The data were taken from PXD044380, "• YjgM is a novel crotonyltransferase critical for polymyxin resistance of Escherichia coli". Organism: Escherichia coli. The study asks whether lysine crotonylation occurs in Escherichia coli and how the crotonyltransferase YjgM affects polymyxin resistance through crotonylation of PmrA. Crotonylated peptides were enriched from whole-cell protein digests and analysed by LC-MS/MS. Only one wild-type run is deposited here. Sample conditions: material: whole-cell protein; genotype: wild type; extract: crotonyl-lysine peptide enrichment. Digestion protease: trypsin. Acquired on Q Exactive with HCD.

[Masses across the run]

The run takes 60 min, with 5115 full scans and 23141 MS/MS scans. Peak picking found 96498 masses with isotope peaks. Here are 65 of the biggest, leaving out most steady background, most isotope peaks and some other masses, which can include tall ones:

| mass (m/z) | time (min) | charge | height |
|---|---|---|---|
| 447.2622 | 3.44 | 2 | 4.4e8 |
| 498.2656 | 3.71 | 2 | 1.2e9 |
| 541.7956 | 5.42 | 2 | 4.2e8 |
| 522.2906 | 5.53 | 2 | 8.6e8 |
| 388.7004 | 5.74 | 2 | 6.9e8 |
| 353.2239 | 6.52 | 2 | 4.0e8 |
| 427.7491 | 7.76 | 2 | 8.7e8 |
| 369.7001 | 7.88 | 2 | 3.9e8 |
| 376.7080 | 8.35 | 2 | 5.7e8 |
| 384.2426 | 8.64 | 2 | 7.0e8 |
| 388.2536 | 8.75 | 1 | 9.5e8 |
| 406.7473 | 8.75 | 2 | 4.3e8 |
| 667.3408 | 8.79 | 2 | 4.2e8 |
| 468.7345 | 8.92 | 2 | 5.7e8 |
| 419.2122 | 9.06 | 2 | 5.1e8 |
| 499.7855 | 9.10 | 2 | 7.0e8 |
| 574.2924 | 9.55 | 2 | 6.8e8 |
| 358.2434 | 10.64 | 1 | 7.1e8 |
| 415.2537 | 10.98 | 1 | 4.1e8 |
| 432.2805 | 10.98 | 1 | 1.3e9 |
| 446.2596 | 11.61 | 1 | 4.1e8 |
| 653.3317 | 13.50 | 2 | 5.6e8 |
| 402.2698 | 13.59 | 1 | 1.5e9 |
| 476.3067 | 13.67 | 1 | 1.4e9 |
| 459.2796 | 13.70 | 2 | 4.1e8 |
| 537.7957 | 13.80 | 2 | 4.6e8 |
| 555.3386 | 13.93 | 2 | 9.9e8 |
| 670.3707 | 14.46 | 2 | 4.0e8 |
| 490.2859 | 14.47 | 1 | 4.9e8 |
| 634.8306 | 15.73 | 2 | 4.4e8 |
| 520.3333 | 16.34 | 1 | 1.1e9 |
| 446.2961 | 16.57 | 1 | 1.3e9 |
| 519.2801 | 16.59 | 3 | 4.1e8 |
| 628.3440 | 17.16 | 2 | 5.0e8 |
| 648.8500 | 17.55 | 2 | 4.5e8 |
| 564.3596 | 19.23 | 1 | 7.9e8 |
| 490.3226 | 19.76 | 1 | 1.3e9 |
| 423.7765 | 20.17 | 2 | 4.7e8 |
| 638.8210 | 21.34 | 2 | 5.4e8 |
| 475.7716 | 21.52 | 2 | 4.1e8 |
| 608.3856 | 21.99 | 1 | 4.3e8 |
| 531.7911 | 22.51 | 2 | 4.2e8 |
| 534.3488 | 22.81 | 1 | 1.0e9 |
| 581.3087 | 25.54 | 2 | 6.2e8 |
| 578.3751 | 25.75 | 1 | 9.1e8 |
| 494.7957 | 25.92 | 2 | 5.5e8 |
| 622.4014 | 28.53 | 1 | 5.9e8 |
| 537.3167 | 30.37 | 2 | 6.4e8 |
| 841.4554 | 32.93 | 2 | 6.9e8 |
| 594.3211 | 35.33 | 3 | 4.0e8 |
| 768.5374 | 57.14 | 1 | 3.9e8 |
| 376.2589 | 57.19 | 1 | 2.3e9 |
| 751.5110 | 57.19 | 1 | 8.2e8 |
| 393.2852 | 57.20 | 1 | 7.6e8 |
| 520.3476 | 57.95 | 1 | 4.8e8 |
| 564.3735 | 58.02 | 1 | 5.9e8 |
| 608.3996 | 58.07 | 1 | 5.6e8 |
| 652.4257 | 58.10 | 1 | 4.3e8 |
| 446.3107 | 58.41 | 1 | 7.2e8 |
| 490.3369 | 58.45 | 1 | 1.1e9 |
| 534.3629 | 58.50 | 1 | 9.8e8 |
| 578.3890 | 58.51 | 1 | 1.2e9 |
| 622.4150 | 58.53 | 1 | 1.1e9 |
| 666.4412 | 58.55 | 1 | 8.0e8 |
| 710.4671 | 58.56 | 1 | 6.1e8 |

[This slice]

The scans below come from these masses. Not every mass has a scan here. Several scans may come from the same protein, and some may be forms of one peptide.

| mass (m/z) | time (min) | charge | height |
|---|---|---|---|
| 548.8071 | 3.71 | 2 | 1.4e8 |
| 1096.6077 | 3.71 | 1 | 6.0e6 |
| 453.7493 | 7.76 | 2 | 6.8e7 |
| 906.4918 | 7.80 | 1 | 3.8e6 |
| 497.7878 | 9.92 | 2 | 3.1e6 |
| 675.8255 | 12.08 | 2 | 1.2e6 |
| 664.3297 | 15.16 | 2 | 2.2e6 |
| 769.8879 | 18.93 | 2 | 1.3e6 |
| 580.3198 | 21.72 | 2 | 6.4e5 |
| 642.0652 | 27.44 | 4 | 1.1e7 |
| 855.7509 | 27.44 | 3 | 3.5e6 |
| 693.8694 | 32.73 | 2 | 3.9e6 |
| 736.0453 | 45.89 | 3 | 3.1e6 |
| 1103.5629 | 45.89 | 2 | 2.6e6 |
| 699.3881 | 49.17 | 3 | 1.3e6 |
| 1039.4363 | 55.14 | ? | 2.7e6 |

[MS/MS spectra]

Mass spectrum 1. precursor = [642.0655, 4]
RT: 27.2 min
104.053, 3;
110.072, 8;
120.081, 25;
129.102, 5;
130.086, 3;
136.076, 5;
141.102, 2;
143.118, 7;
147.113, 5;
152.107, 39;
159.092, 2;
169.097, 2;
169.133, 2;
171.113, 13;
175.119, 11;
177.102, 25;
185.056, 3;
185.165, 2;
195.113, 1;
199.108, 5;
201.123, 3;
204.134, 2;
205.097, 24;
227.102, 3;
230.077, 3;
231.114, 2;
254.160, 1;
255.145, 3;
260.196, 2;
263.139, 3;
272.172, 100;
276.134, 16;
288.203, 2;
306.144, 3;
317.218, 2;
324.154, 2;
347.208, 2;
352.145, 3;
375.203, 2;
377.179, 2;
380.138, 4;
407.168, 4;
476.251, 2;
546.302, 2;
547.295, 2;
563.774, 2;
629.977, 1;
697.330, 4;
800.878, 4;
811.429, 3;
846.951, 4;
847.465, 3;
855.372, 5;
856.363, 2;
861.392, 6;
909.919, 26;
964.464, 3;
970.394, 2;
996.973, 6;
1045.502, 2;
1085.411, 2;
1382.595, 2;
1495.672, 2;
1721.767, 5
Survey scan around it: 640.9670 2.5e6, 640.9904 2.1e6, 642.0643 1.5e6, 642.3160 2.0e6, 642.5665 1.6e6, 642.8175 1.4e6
Peak assignments:
ion	m/z
imm H	110.072
imm F	120.081
imm Y	136.076
internal AV-CO	143.118
internal AV	171.113
y_1	175.119
a_2	177.102
internal PP	195.113
internal TP	199.108
internal VT	201.123
b_2	205.097
internal PE	227.102
y_2-H2O	254.160
y_2-NH3	255.145
y_2	272.172
b_3	276.134
internal PPE-H2O	306.144
internal PPE	324.154
a_4	347.208
b_4	375.203
internal PGHD	407.168
b_5	476.251
y_9²⁺	563.774
b_16³⁺	629.977
y_17³⁺	697.330
y_16²⁺	996.973
y_17²⁺	1045.502
Interpretation: GFAVTPPELTK(+68.03)DDERYPGHDPR
Confidence in the match: 90%
From: 2,3-bisphosphoglycerate-dependent phosphoglycerate mutase (gpmA, P62709)

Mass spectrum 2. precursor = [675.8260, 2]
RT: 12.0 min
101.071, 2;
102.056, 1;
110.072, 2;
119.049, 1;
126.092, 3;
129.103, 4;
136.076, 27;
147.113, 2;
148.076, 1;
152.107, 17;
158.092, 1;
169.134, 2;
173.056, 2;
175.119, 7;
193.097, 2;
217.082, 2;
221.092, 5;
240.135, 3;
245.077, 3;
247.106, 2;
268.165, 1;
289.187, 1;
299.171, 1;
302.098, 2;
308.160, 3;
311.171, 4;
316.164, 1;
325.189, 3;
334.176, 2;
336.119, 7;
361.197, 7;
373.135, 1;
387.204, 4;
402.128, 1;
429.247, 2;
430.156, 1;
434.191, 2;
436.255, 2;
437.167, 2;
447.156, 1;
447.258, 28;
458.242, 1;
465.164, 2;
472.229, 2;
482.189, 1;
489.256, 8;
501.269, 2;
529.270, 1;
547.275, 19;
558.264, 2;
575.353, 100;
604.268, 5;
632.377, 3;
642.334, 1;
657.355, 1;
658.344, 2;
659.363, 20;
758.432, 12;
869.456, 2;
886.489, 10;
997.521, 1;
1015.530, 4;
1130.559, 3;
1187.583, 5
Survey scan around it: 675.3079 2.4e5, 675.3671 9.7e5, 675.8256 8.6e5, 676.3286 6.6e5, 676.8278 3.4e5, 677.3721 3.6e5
Peak assignments:
ion	m/z
imm Q	101.071
imm E	102.056
imm K(ac)-NH3	126.092
imm Y	136.076
y_1-NH3	158.092
y_1	175.119
a_2	193.097
b_2	221.092
internal GDE	302.098
b_3	336.119
y_2	361.197
internal DEQ	373.135
internal GDEQ	430.156
a_4	437.167
b_4	465.164
y_3-NH3	472.229
y_3	489.256
y_4-NH3	642.334
y_4	659.363
y_5	758.432
y_6-NH3	869.456
y_6	886.489
y_7-H2O	997.521
y_7	1015.530
y_8	1130.559
y_9	1187.583
Interpretation: YGDEQVK(+42.01)QWR
Confidence in the match: 90%
From: 2,3-bisphosphoglycerate-dependent phosphoglycerate mutase (gpmA, P62709)

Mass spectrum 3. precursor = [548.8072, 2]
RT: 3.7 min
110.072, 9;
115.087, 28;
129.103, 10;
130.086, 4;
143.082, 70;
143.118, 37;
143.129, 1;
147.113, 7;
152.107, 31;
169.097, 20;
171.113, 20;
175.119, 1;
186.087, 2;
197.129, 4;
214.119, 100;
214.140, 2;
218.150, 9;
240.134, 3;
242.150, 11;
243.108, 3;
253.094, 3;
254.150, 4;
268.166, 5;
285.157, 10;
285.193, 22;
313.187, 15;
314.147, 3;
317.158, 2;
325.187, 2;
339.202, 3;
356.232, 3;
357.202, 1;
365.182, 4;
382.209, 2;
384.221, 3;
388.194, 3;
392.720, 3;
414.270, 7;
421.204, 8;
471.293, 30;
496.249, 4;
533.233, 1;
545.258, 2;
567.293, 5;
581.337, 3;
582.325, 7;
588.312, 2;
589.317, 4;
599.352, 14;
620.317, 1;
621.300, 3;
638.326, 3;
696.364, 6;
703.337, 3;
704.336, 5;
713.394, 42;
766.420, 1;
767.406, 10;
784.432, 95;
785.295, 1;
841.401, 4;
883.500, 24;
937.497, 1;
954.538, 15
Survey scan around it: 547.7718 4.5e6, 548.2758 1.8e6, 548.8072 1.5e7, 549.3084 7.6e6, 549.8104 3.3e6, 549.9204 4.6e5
Peak assignments:
ion	m/z
a_2	115.087
y_1-H2O	129.103
y_1-NH3	130.086
b_2	143.082
internal AV-CO	143.118
y_1	147.113
internal AV	171.113
internal AN	186.087
b_3	214.119
y_2	218.150
internal AAV	242.150
internal NQ	243.108
internal GK(+68.03)	254.150
internal K(+68.03)A	268.166
internal VAN	285.157
a_4	285.193
b_4	313.187
internal ANQ	314.147
internal GK(+68.03)A	325.187
a_5	356.232
y_6²⁺	357.202
internal QGK(+68.03)	382.209
b_5	384.221
y_7²⁺	392.720
y_3	414.270
y_4	471.293
internal NQGK(+68.03)	496.249
y_5-NH3	582.325
y_5	599.352
y_6-NH3	696.364
y_6	713.394
y_7-NH3	767.406
y_7	784.432
y_8	883.500
y_9	954.538
Interpretation: AAAVANQGK(+68.03)AK
Confidence in the match: 99%
From: 2,3-bisphosphoglycerate-dependent phosphoglycerate mutase (gpmA, P62709)

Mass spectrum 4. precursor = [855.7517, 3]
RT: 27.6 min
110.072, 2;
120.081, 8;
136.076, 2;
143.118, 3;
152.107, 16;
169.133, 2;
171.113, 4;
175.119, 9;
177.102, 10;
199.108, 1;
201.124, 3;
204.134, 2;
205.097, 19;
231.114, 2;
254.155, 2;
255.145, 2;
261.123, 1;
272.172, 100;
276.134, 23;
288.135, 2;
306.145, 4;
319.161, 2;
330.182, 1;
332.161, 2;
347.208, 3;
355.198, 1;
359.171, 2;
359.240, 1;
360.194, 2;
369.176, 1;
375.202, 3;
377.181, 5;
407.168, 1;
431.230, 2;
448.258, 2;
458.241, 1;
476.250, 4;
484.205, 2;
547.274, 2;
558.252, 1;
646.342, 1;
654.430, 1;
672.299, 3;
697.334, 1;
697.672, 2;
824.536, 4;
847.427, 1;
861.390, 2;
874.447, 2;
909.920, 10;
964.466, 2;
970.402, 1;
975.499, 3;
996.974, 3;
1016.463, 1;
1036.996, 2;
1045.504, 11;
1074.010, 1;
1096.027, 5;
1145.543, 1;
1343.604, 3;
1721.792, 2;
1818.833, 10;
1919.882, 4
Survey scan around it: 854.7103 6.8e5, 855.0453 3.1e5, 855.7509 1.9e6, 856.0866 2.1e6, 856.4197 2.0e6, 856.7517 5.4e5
Same neutral mass as scan 1, at another charge and at about the same time. Recurring here: that scan's b_2, b_3, b_4, b_5, y_1, y_2, y_16²⁺ and y_17²⁺.
Peak assignments:
ion	m/z
imm H	110.072
imm F	120.081
imm Y	136.076
internal AV-CO	143.118
internal AV	171.113
y_1	175.119
a_2	177.102
internal TP	199.108
internal VT	201.124
b_2	205.097
y_2-NH3	255.145
internal YP	261.123
y_2	272.172
b_3	276.134
a_4	347.208
b_4	375.202
internal PGHD	407.168
a_5	448.258
b_5-H2O	458.241
b_5	476.250
y_16²⁺	996.974
y_17-NH3²⁺	1036.996
y_17²⁺	1045.504
y_18²⁺	1096.027
Interpretation: GFAVTPPELTK(+68.03)DDERYPGHDPR
Confidence in the match: 90%
From: 2,3-bisphosphoglycerate-dependent phosphoglycerate mutase (gpmA, P62709)

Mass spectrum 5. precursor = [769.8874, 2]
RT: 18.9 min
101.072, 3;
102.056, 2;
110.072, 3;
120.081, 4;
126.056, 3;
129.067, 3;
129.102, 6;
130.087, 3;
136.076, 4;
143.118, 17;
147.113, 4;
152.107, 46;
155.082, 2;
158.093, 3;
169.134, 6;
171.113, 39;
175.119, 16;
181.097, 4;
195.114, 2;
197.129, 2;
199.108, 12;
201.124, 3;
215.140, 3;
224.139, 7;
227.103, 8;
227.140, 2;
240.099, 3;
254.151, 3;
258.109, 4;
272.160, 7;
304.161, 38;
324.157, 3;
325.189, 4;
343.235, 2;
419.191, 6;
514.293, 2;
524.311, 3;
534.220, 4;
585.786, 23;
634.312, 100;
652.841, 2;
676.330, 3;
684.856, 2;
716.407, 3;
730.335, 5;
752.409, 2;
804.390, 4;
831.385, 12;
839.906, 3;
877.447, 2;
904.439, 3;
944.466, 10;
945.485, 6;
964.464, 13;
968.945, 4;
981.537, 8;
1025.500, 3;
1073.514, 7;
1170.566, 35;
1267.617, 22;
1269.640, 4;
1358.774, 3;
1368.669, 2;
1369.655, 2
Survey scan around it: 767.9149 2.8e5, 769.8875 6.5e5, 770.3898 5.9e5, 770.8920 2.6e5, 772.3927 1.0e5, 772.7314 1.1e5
Peak assignments:
ion	m/z
imm E	102.056
a_2	143.118
y_1-NH3	158.093
b_2	171.113
y_1	175.119
internal TP-H2O	181.097
internal PP	195.114
internal LT-H2O	197.129
internal TP	199.108
internal VT	201.124
internal LT	215.140
internal PE	227.103
b_3-H2O	254.151
b_3	272.160
y_2	304.161
internal PPE	324.157
y_3	419.191
y_4	534.220
y_9²⁺	585.786
y_10²⁺	634.312
y_5	730.335
y_6	831.385
y_7	944.466
y_8	1073.514
y_9	1170.566
y_10	1267.617
y_11	1368.669
Interpretation: AVTPPELTK(+68.03)DDER
Confidence in the match: 90%
From: 2,3-bisphosphoglycerate-dependent phosphoglycerate mutase (gpmA, P62709)

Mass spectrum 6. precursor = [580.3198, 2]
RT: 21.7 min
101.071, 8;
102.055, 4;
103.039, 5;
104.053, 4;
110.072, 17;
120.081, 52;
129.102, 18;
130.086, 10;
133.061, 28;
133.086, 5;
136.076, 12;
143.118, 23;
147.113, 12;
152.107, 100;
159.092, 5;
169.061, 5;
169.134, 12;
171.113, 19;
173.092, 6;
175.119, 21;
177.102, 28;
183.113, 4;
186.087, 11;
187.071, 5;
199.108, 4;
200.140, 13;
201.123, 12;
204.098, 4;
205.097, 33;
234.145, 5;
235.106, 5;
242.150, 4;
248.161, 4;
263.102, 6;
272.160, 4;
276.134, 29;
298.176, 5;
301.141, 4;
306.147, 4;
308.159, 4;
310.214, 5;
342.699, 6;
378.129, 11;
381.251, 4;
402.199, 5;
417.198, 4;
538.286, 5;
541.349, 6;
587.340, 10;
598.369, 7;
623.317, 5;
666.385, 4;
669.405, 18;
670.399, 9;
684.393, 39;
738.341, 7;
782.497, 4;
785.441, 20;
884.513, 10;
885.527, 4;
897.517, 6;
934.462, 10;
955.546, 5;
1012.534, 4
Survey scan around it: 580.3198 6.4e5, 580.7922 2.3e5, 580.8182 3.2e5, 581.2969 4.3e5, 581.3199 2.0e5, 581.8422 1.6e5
Against scan 1, this peptide measures about 1405.61 Da lighter. The peaks in common include scan 1's b_2 and b_3. Moved by the same mass, divided by the ion's charge: that scan's y_17²⁺ to 342.699 (y_6²⁺ here).
Peak assignments:
ion	m/z
imm E	102.055
imm F	120.081
y_1-H2O	129.102
y_1-NH3	130.086
y_1	147.113
a_2	177.102
b_2	205.097
y_2	248.161
internal AVT	272.160
b_3	276.134
internal VTP	298.176
y_6²⁺	342.699
internal PPELT	538.286
y_5	587.340
y_6-H2O	666.385
y_6	684.393
y_7	785.441
y_8	884.513
y_9	955.546
Interpretation: GFAVTPPELTK
Confidence in the match: 99%
From: 2,3-bisphosphoglycerate-dependent phosphoglycerate mutase (gpmA, P62709)

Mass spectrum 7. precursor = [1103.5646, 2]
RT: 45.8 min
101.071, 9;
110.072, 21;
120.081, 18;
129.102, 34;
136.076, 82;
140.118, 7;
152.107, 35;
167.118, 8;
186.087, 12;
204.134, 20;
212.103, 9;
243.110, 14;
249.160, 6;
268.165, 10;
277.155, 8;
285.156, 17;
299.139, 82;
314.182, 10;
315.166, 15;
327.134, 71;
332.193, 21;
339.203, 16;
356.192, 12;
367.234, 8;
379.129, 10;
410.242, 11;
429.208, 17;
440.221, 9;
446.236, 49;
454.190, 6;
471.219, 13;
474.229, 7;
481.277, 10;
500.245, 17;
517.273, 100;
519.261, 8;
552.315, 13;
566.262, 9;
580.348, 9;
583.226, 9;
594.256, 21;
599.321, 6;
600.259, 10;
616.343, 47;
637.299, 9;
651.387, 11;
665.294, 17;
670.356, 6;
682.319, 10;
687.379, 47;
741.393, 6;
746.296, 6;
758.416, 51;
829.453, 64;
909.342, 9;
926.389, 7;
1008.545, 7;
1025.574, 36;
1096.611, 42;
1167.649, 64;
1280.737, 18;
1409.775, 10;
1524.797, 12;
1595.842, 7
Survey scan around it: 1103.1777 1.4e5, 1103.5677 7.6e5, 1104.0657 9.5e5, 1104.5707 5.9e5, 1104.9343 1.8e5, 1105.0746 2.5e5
Peak assignments:
ion	m/z
imm Q	101.071
y_1-H2O	129.102
imm Y	136.076
internal NA	186.087
y_2	204.134
internal NQ	243.110
internal YL-CO	249.160
internal AK(+68.03)	268.165
internal YL	277.155
internal LGN	285.156
a_2	299.139
y_3-H2O	314.182
y_3-NH3	315.166
b_2	327.134
y_3	332.193
internal AAK(+68.03)	339.203
internal LGNA	356.192
internal AAK(+68.03)A	410.242
y_4-NH3	429.208
b_3	440.221
y_4	446.236
y_5-NH3	500.245
y_5	517.273
b_5-NH3	594.256
y_6-NH3	599.321
y_6	616.343
b_6-NH3	665.294
y_7-NH3	670.356
b_6	682.319
y_7	687.379
y_8-NH3	741.393
y_8	758.416
y_9	829.453
b_8	926.389
y_10-NH3	1008.545
y_10	1025.574
y_11	1096.611
y_12	1167.649
y_13	1280.737
y_14	1409.775
y_15	1524.797
y_16	1595.842
Interpretation: YYLGNADEIAAK(+68.03)AAAVANQGK
Confidence in the match: 99%
From: 2,3-bisphosphoglycerate-dependent phosphoglycerate mutase (gpmA, P62709)

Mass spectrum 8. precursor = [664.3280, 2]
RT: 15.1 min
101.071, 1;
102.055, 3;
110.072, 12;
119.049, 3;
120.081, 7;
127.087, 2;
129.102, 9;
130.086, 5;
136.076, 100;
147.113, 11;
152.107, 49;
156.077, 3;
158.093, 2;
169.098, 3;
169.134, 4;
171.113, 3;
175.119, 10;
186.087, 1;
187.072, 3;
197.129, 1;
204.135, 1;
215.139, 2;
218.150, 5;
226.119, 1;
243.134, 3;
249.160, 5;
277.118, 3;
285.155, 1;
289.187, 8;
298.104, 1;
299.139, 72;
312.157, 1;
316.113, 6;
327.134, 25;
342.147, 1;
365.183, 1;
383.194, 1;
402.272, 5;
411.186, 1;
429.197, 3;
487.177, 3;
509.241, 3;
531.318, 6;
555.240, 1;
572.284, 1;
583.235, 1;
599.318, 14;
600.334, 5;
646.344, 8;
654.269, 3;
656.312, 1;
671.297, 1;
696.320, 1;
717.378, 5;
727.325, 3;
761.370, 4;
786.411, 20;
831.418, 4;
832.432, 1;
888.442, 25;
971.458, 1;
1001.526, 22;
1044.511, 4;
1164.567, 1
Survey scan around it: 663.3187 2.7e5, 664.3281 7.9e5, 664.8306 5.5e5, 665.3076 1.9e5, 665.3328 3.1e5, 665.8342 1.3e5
Compared with scan 7, this peptide measures about 878.47 Da lighter. The peaks in common include scan 7's b_2. Moved by the same mass: that scan's y_13 to 402.272 (y_4 here), y_16 to 717.378 (y_7 here).
Peak assignments:
ion	m/z
imm E	102.055
y_1-H2O	129.102
y_1-NH3	130.086
imm Y	136.076
y_1	147.113
internal NA-CO	158.093
internal LG	171.113
internal NA	186.087
internal AD	187.072
internal EI-CO	215.139
y_2	218.150
internal EI	243.134
internal LGN	285.155
y_3	289.187
internal ADE-H2O	298.104
a_2	299.139
internal ADE	316.113
b_2	327.134
y_4	402.272
internal ADEI	429.197
y_5	531.318
y_6	646.344
y_7	717.378
y_8	831.418
y_9	888.442
y_10	1001.526
Interpretation: YYLGNADEIAAK
Confidence in the match: 99%
From: 2,3-bisphosphoglycerate-dependent phosphoglycerate mutase (gpmA, P62709)

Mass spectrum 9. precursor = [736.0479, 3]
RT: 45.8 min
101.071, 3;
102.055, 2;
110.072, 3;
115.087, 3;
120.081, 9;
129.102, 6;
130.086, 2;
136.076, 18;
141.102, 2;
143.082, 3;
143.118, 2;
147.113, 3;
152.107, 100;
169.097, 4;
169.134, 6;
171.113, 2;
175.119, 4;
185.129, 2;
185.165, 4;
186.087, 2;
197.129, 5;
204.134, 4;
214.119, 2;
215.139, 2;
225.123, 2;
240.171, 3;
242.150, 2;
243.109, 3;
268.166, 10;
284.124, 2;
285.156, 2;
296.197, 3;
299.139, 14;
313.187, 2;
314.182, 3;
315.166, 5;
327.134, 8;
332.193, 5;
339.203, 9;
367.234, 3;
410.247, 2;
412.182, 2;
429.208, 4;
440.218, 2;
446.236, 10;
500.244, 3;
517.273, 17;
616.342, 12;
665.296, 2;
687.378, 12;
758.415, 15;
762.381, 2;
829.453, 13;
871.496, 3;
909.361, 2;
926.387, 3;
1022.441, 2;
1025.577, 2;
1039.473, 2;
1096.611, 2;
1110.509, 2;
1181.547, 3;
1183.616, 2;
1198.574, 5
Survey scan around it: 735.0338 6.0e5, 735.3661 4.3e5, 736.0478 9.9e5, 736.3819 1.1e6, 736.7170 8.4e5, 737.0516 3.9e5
The same neutral mass as scan 7, at another charge and at about the same time. The peaks in common include that scan's y_4, y_5, y_6, y_7, y_8, y_9, y_10 and y_11.
Peak assignments:
ion	m/z
imm Q	101.071
imm E	102.055
internal AA-CO	115.087
y_1-H2O	129.102
y_1-NH3	130.086
imm Y	136.076
internal AA	143.082
internal LG-CO	143.118
y_1	147.113
internal LG	171.113
internal IA	185.129
internal NA	186.087
y_2	204.134
internal AAA	214.119
internal AK(+68.03)-CO	240.171
internal AAV	242.150
internal NQ	243.109
internal AK(+68.03)	268.166
internal LGN	285.156
a_2	299.139
internal AAAV	313.187
y_3-H2O	314.182
y_3-NH3	315.166
b_2	327.134
y_3	332.193
internal AAK(+68.03)	339.203
y_4-NH3	429.208
b_3	440.218
y_4	446.236
y_5-NH3	500.244
y_5	517.273
y_6	616.342
b_6-NH3	665.296
y_7	687.378
y_8	758.415
y_9	829.453
b_8-NH3	909.361
b_8	926.387
b_9-NH3	1022.441
y_10	1025.577
b_9	1039.473
y_11	1096.611
b_10	1110.509
b_11	1181.547
Interpretation: YYLGNADEIAAK(+68.03)AAAVANQGK
Confidence in the match: 90%
From: 2,3-bisphosphoglycerate-dependent phosphoglycerate mutase (gpmA, P62709)

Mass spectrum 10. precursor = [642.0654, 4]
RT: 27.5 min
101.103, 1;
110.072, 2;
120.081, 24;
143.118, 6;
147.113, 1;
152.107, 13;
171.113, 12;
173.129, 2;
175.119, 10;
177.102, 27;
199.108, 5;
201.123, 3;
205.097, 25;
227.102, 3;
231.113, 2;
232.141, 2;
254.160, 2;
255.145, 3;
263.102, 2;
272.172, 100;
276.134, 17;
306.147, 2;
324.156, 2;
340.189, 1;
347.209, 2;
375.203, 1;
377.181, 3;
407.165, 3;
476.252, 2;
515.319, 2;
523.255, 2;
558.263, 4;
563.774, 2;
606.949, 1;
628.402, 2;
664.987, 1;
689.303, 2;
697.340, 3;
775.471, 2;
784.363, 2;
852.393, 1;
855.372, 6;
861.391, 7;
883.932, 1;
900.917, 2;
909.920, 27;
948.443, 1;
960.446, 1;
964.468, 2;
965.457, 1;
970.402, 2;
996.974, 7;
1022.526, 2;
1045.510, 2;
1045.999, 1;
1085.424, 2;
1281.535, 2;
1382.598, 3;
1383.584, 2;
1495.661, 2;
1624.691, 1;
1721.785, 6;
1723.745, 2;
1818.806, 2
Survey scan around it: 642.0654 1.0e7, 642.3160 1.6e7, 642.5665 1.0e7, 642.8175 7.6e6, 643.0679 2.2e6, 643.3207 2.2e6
Same precursor as scan 1 and at about the same time. The peaks in common include that scan's b_4, b_5, y_1, y_2, y_9²⁺, y_16²⁺, y_17²⁺ and y_17³⁺.
Peak assignments:
ion	m/z
imm H	110.072
imm F	120.081
internal AV-CO	143.118
internal AV	171.113
internal VT-CO	173.129
y_1	175.119
a_2	177.102
internal TP	199.108
internal VT	201.123
b_2	205.097
internal PE	227.102
y_2-H2O	254.160
y_2-NH3	255.145
y_2	272.172
b_3	276.134
internal PPE-H2O	306.147
internal PPE	324.156
internal PEL	340.189
a_4	347.209
b_4	375.203
internal PGHD	407.165
b_5	476.252
y_9²⁺	563.774
y_16³⁺	664.987
y_17³⁺	697.340
y_14²⁺	883.932
y_15²⁺	948.443
y_16²⁺	996.974
y_17²⁺	1045.510
Interpretation: GFAVTPPELTK(+68.03)DDERYPGHDPR
Confidence in the match: 90%
From: 2,3-bisphosphoglycerate-dependent phosphoglycerate mutase (gpmA, P62709)

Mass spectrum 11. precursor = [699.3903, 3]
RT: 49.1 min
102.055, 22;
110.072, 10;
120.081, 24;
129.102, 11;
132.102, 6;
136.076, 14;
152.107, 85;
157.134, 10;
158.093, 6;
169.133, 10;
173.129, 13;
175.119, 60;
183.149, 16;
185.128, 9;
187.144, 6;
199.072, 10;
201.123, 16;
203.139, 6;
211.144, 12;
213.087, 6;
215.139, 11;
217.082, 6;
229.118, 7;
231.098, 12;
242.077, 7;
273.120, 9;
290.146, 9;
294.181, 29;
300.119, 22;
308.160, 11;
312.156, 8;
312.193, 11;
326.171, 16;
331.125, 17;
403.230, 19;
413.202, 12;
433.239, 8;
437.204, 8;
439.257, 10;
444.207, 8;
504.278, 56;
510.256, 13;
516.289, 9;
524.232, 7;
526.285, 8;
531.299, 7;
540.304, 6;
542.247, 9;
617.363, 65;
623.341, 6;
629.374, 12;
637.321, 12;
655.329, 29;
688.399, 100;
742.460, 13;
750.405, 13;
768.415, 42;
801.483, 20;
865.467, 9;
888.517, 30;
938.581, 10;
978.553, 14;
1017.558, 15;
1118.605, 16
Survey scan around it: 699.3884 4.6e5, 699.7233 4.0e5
Peak assignments:
ion	m/z
imm E	102.055
internal LA-CO	157.134
y_1-NH3	158.093
a_2	173.129
y_1	175.119
internal LP-CO	183.149
internal LA	185.128
internal LT-CO	187.144
internal SE-H2O	199.072
b_2	201.123
internal LP	211.144
internal TE-H2O	213.087
internal LT	215.139
internal SE	217.082
internal ID	229.118
internal TE	231.098
y_2-NH3	273.120
y_2	290.146
internal PLT-H2O	294.181
internal EK(+68.03)-H2O	308.160
b_3-H2O	312.156
internal PLT	312.193
internal EK(+68.03)	326.171
y_3	403.230
internal SEK(+68.03)	413.202
b_7²⁺	433.239
internal K(+68.03)EL	439.257
y_4	504.278
b_4	526.285
b_9-H2O²⁺	531.299
b_9²⁺	540.304
internal SEK(+68.03)E	542.247
y_5	617.363
b_5-H2O	637.321
b_5	655.329
y_6	688.399
b_6-H2O	750.405
b_6	768.415
y_7	801.483
b_7	865.467
y_8	888.517
b_8	978.553
y_9	1017.558
y_10	1118.605
Interpretation: LSEK(+68.03)ELPLTESLALTIDR
Confidence in the match: 99%
From: 2,3-bisphosphoglycerate-dependent phosphoglycerate mutase (gpmA, P62709)

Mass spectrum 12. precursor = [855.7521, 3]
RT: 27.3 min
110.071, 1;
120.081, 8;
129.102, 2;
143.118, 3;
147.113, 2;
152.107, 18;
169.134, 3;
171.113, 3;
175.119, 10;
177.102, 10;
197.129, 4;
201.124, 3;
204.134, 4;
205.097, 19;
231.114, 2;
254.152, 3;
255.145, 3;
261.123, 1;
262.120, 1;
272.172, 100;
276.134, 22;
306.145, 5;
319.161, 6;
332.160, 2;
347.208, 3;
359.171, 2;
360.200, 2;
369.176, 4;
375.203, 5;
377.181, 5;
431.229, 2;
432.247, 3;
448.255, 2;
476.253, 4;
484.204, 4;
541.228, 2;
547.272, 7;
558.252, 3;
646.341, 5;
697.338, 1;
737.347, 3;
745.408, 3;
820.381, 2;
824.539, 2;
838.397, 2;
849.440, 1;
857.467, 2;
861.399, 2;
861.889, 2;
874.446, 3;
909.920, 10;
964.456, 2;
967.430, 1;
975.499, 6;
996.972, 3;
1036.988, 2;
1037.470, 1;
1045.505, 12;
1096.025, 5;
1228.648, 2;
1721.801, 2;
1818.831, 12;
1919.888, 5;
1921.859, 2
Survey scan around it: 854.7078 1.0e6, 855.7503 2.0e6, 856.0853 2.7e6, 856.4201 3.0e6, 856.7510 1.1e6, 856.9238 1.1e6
Same precursor as scan 4 and at about the same time. Shared peaks include scan 4's b_3, b_4, b_5, y_1, y_2, y_16²⁺, y_17²⁺ and y_18²⁺.
Peak assignments:
ion	m/z
imm H	110.071
imm F	120.081
internal AV-CO	143.118
internal AV	171.113
y_1	175.119
a_2	177.102
internal VT	201.124
b_2	205.097
y_2-NH3	255.145
internal YP	261.123
y_2	272.172
b_3	276.134
a_4	347.208
b_4	375.203
a_5	448.255
b_5	476.253
y_16²⁺	996.972
y_17-NH3²⁺	1036.988
y_17²⁺	1045.505
y_18²⁺	1096.025
Interpretation: GFAVTPPELTK(+68.03)DDERYPGHDPR
Confidence in the match: 90%
From: 2,3-bisphosphoglycerate-dependent phosphoglycerate mutase (gpmA, P62709)

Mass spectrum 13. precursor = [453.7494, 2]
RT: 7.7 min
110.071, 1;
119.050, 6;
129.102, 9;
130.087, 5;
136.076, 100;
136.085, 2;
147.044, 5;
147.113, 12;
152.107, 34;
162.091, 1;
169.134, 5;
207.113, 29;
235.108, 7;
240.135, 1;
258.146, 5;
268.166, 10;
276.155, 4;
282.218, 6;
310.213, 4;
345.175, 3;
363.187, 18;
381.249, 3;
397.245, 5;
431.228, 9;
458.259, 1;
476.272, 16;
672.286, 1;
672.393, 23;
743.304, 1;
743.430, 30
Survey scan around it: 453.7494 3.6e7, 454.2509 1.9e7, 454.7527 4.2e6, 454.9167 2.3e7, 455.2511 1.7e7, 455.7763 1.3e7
Peak assignments:
ion	m/z
y_1-H2O	129.102
y_1-NH3	130.087
imm Y	136.076
y_1	147.113
a_2	207.113
b_2	235.108
y_2-H2O	258.146
internal AK(+68.03)	268.166
y_2	276.155
internal K(+68.03)L-CO	282.218
internal K(+68.03)L	310.213
y_3-H2O	345.175
y_3	363.187
internal AK(+68.03)L	381.249
internal K(+68.03)LS	397.245
b_3	431.228
y_4-H2O	458.259
y_4	476.272
y_5	672.393
y_6	743.430
Interpretation: YAK(+68.03)LSEK
Confidence in the match: 99%
From: 2,3-bisphosphoglycerate-dependent phosphoglycerate mutase (gpmA, P62709)

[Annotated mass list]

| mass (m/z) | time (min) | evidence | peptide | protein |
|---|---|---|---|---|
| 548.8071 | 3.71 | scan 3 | AAAVANQGK(+68.03)AK | gpmA |
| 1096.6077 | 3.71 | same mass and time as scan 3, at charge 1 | AAAVANQGK(+68.03)AK | gpmA |
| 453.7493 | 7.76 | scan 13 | YAK(+68.03)LSEK | gpmA |
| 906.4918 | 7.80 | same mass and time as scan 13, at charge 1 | YAK(+68.03)LSEK | gpmA |
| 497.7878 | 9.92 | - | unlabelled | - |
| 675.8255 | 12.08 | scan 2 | YGDEQVK(+42.01)QWR | gpmA |
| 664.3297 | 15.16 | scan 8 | YYLGNADEIAAK | gpmA |
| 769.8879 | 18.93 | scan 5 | AVTPPELTK(+68.03)DDER | gpmA |
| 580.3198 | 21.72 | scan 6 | GFAVTPPELTK | gpmA |
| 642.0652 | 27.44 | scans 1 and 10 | GFAVTPPELTK(+68.03)DDERYPGHDPR | gpmA |
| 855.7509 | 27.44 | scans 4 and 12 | GFAVTPPELTK(+68.03)DDERYPGHDPR | gpmA |
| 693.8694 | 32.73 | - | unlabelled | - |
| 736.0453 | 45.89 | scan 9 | YYLGNADEIAAK(+68.03)AAAVANQGK | gpmA |
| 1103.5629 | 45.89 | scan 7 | YYLGNADEIAAK(+68.03)AAAVANQGK | gpmA |
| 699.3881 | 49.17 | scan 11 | LSEK(+68.03)ELPLTESLALTIDR | gpmA |
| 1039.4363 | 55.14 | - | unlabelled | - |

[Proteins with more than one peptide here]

- Scans 1, 2, 3, 4, 5, 6, 7, 8, 9, 10, 11, 12 and 13: 9 peptides of 2,3-bisphosphoglycerate-dependent phosphoglycerate mutase (gpmA, P62709). These scans cover residues 107-116, 118-160 and 228-250 of its 250 residues.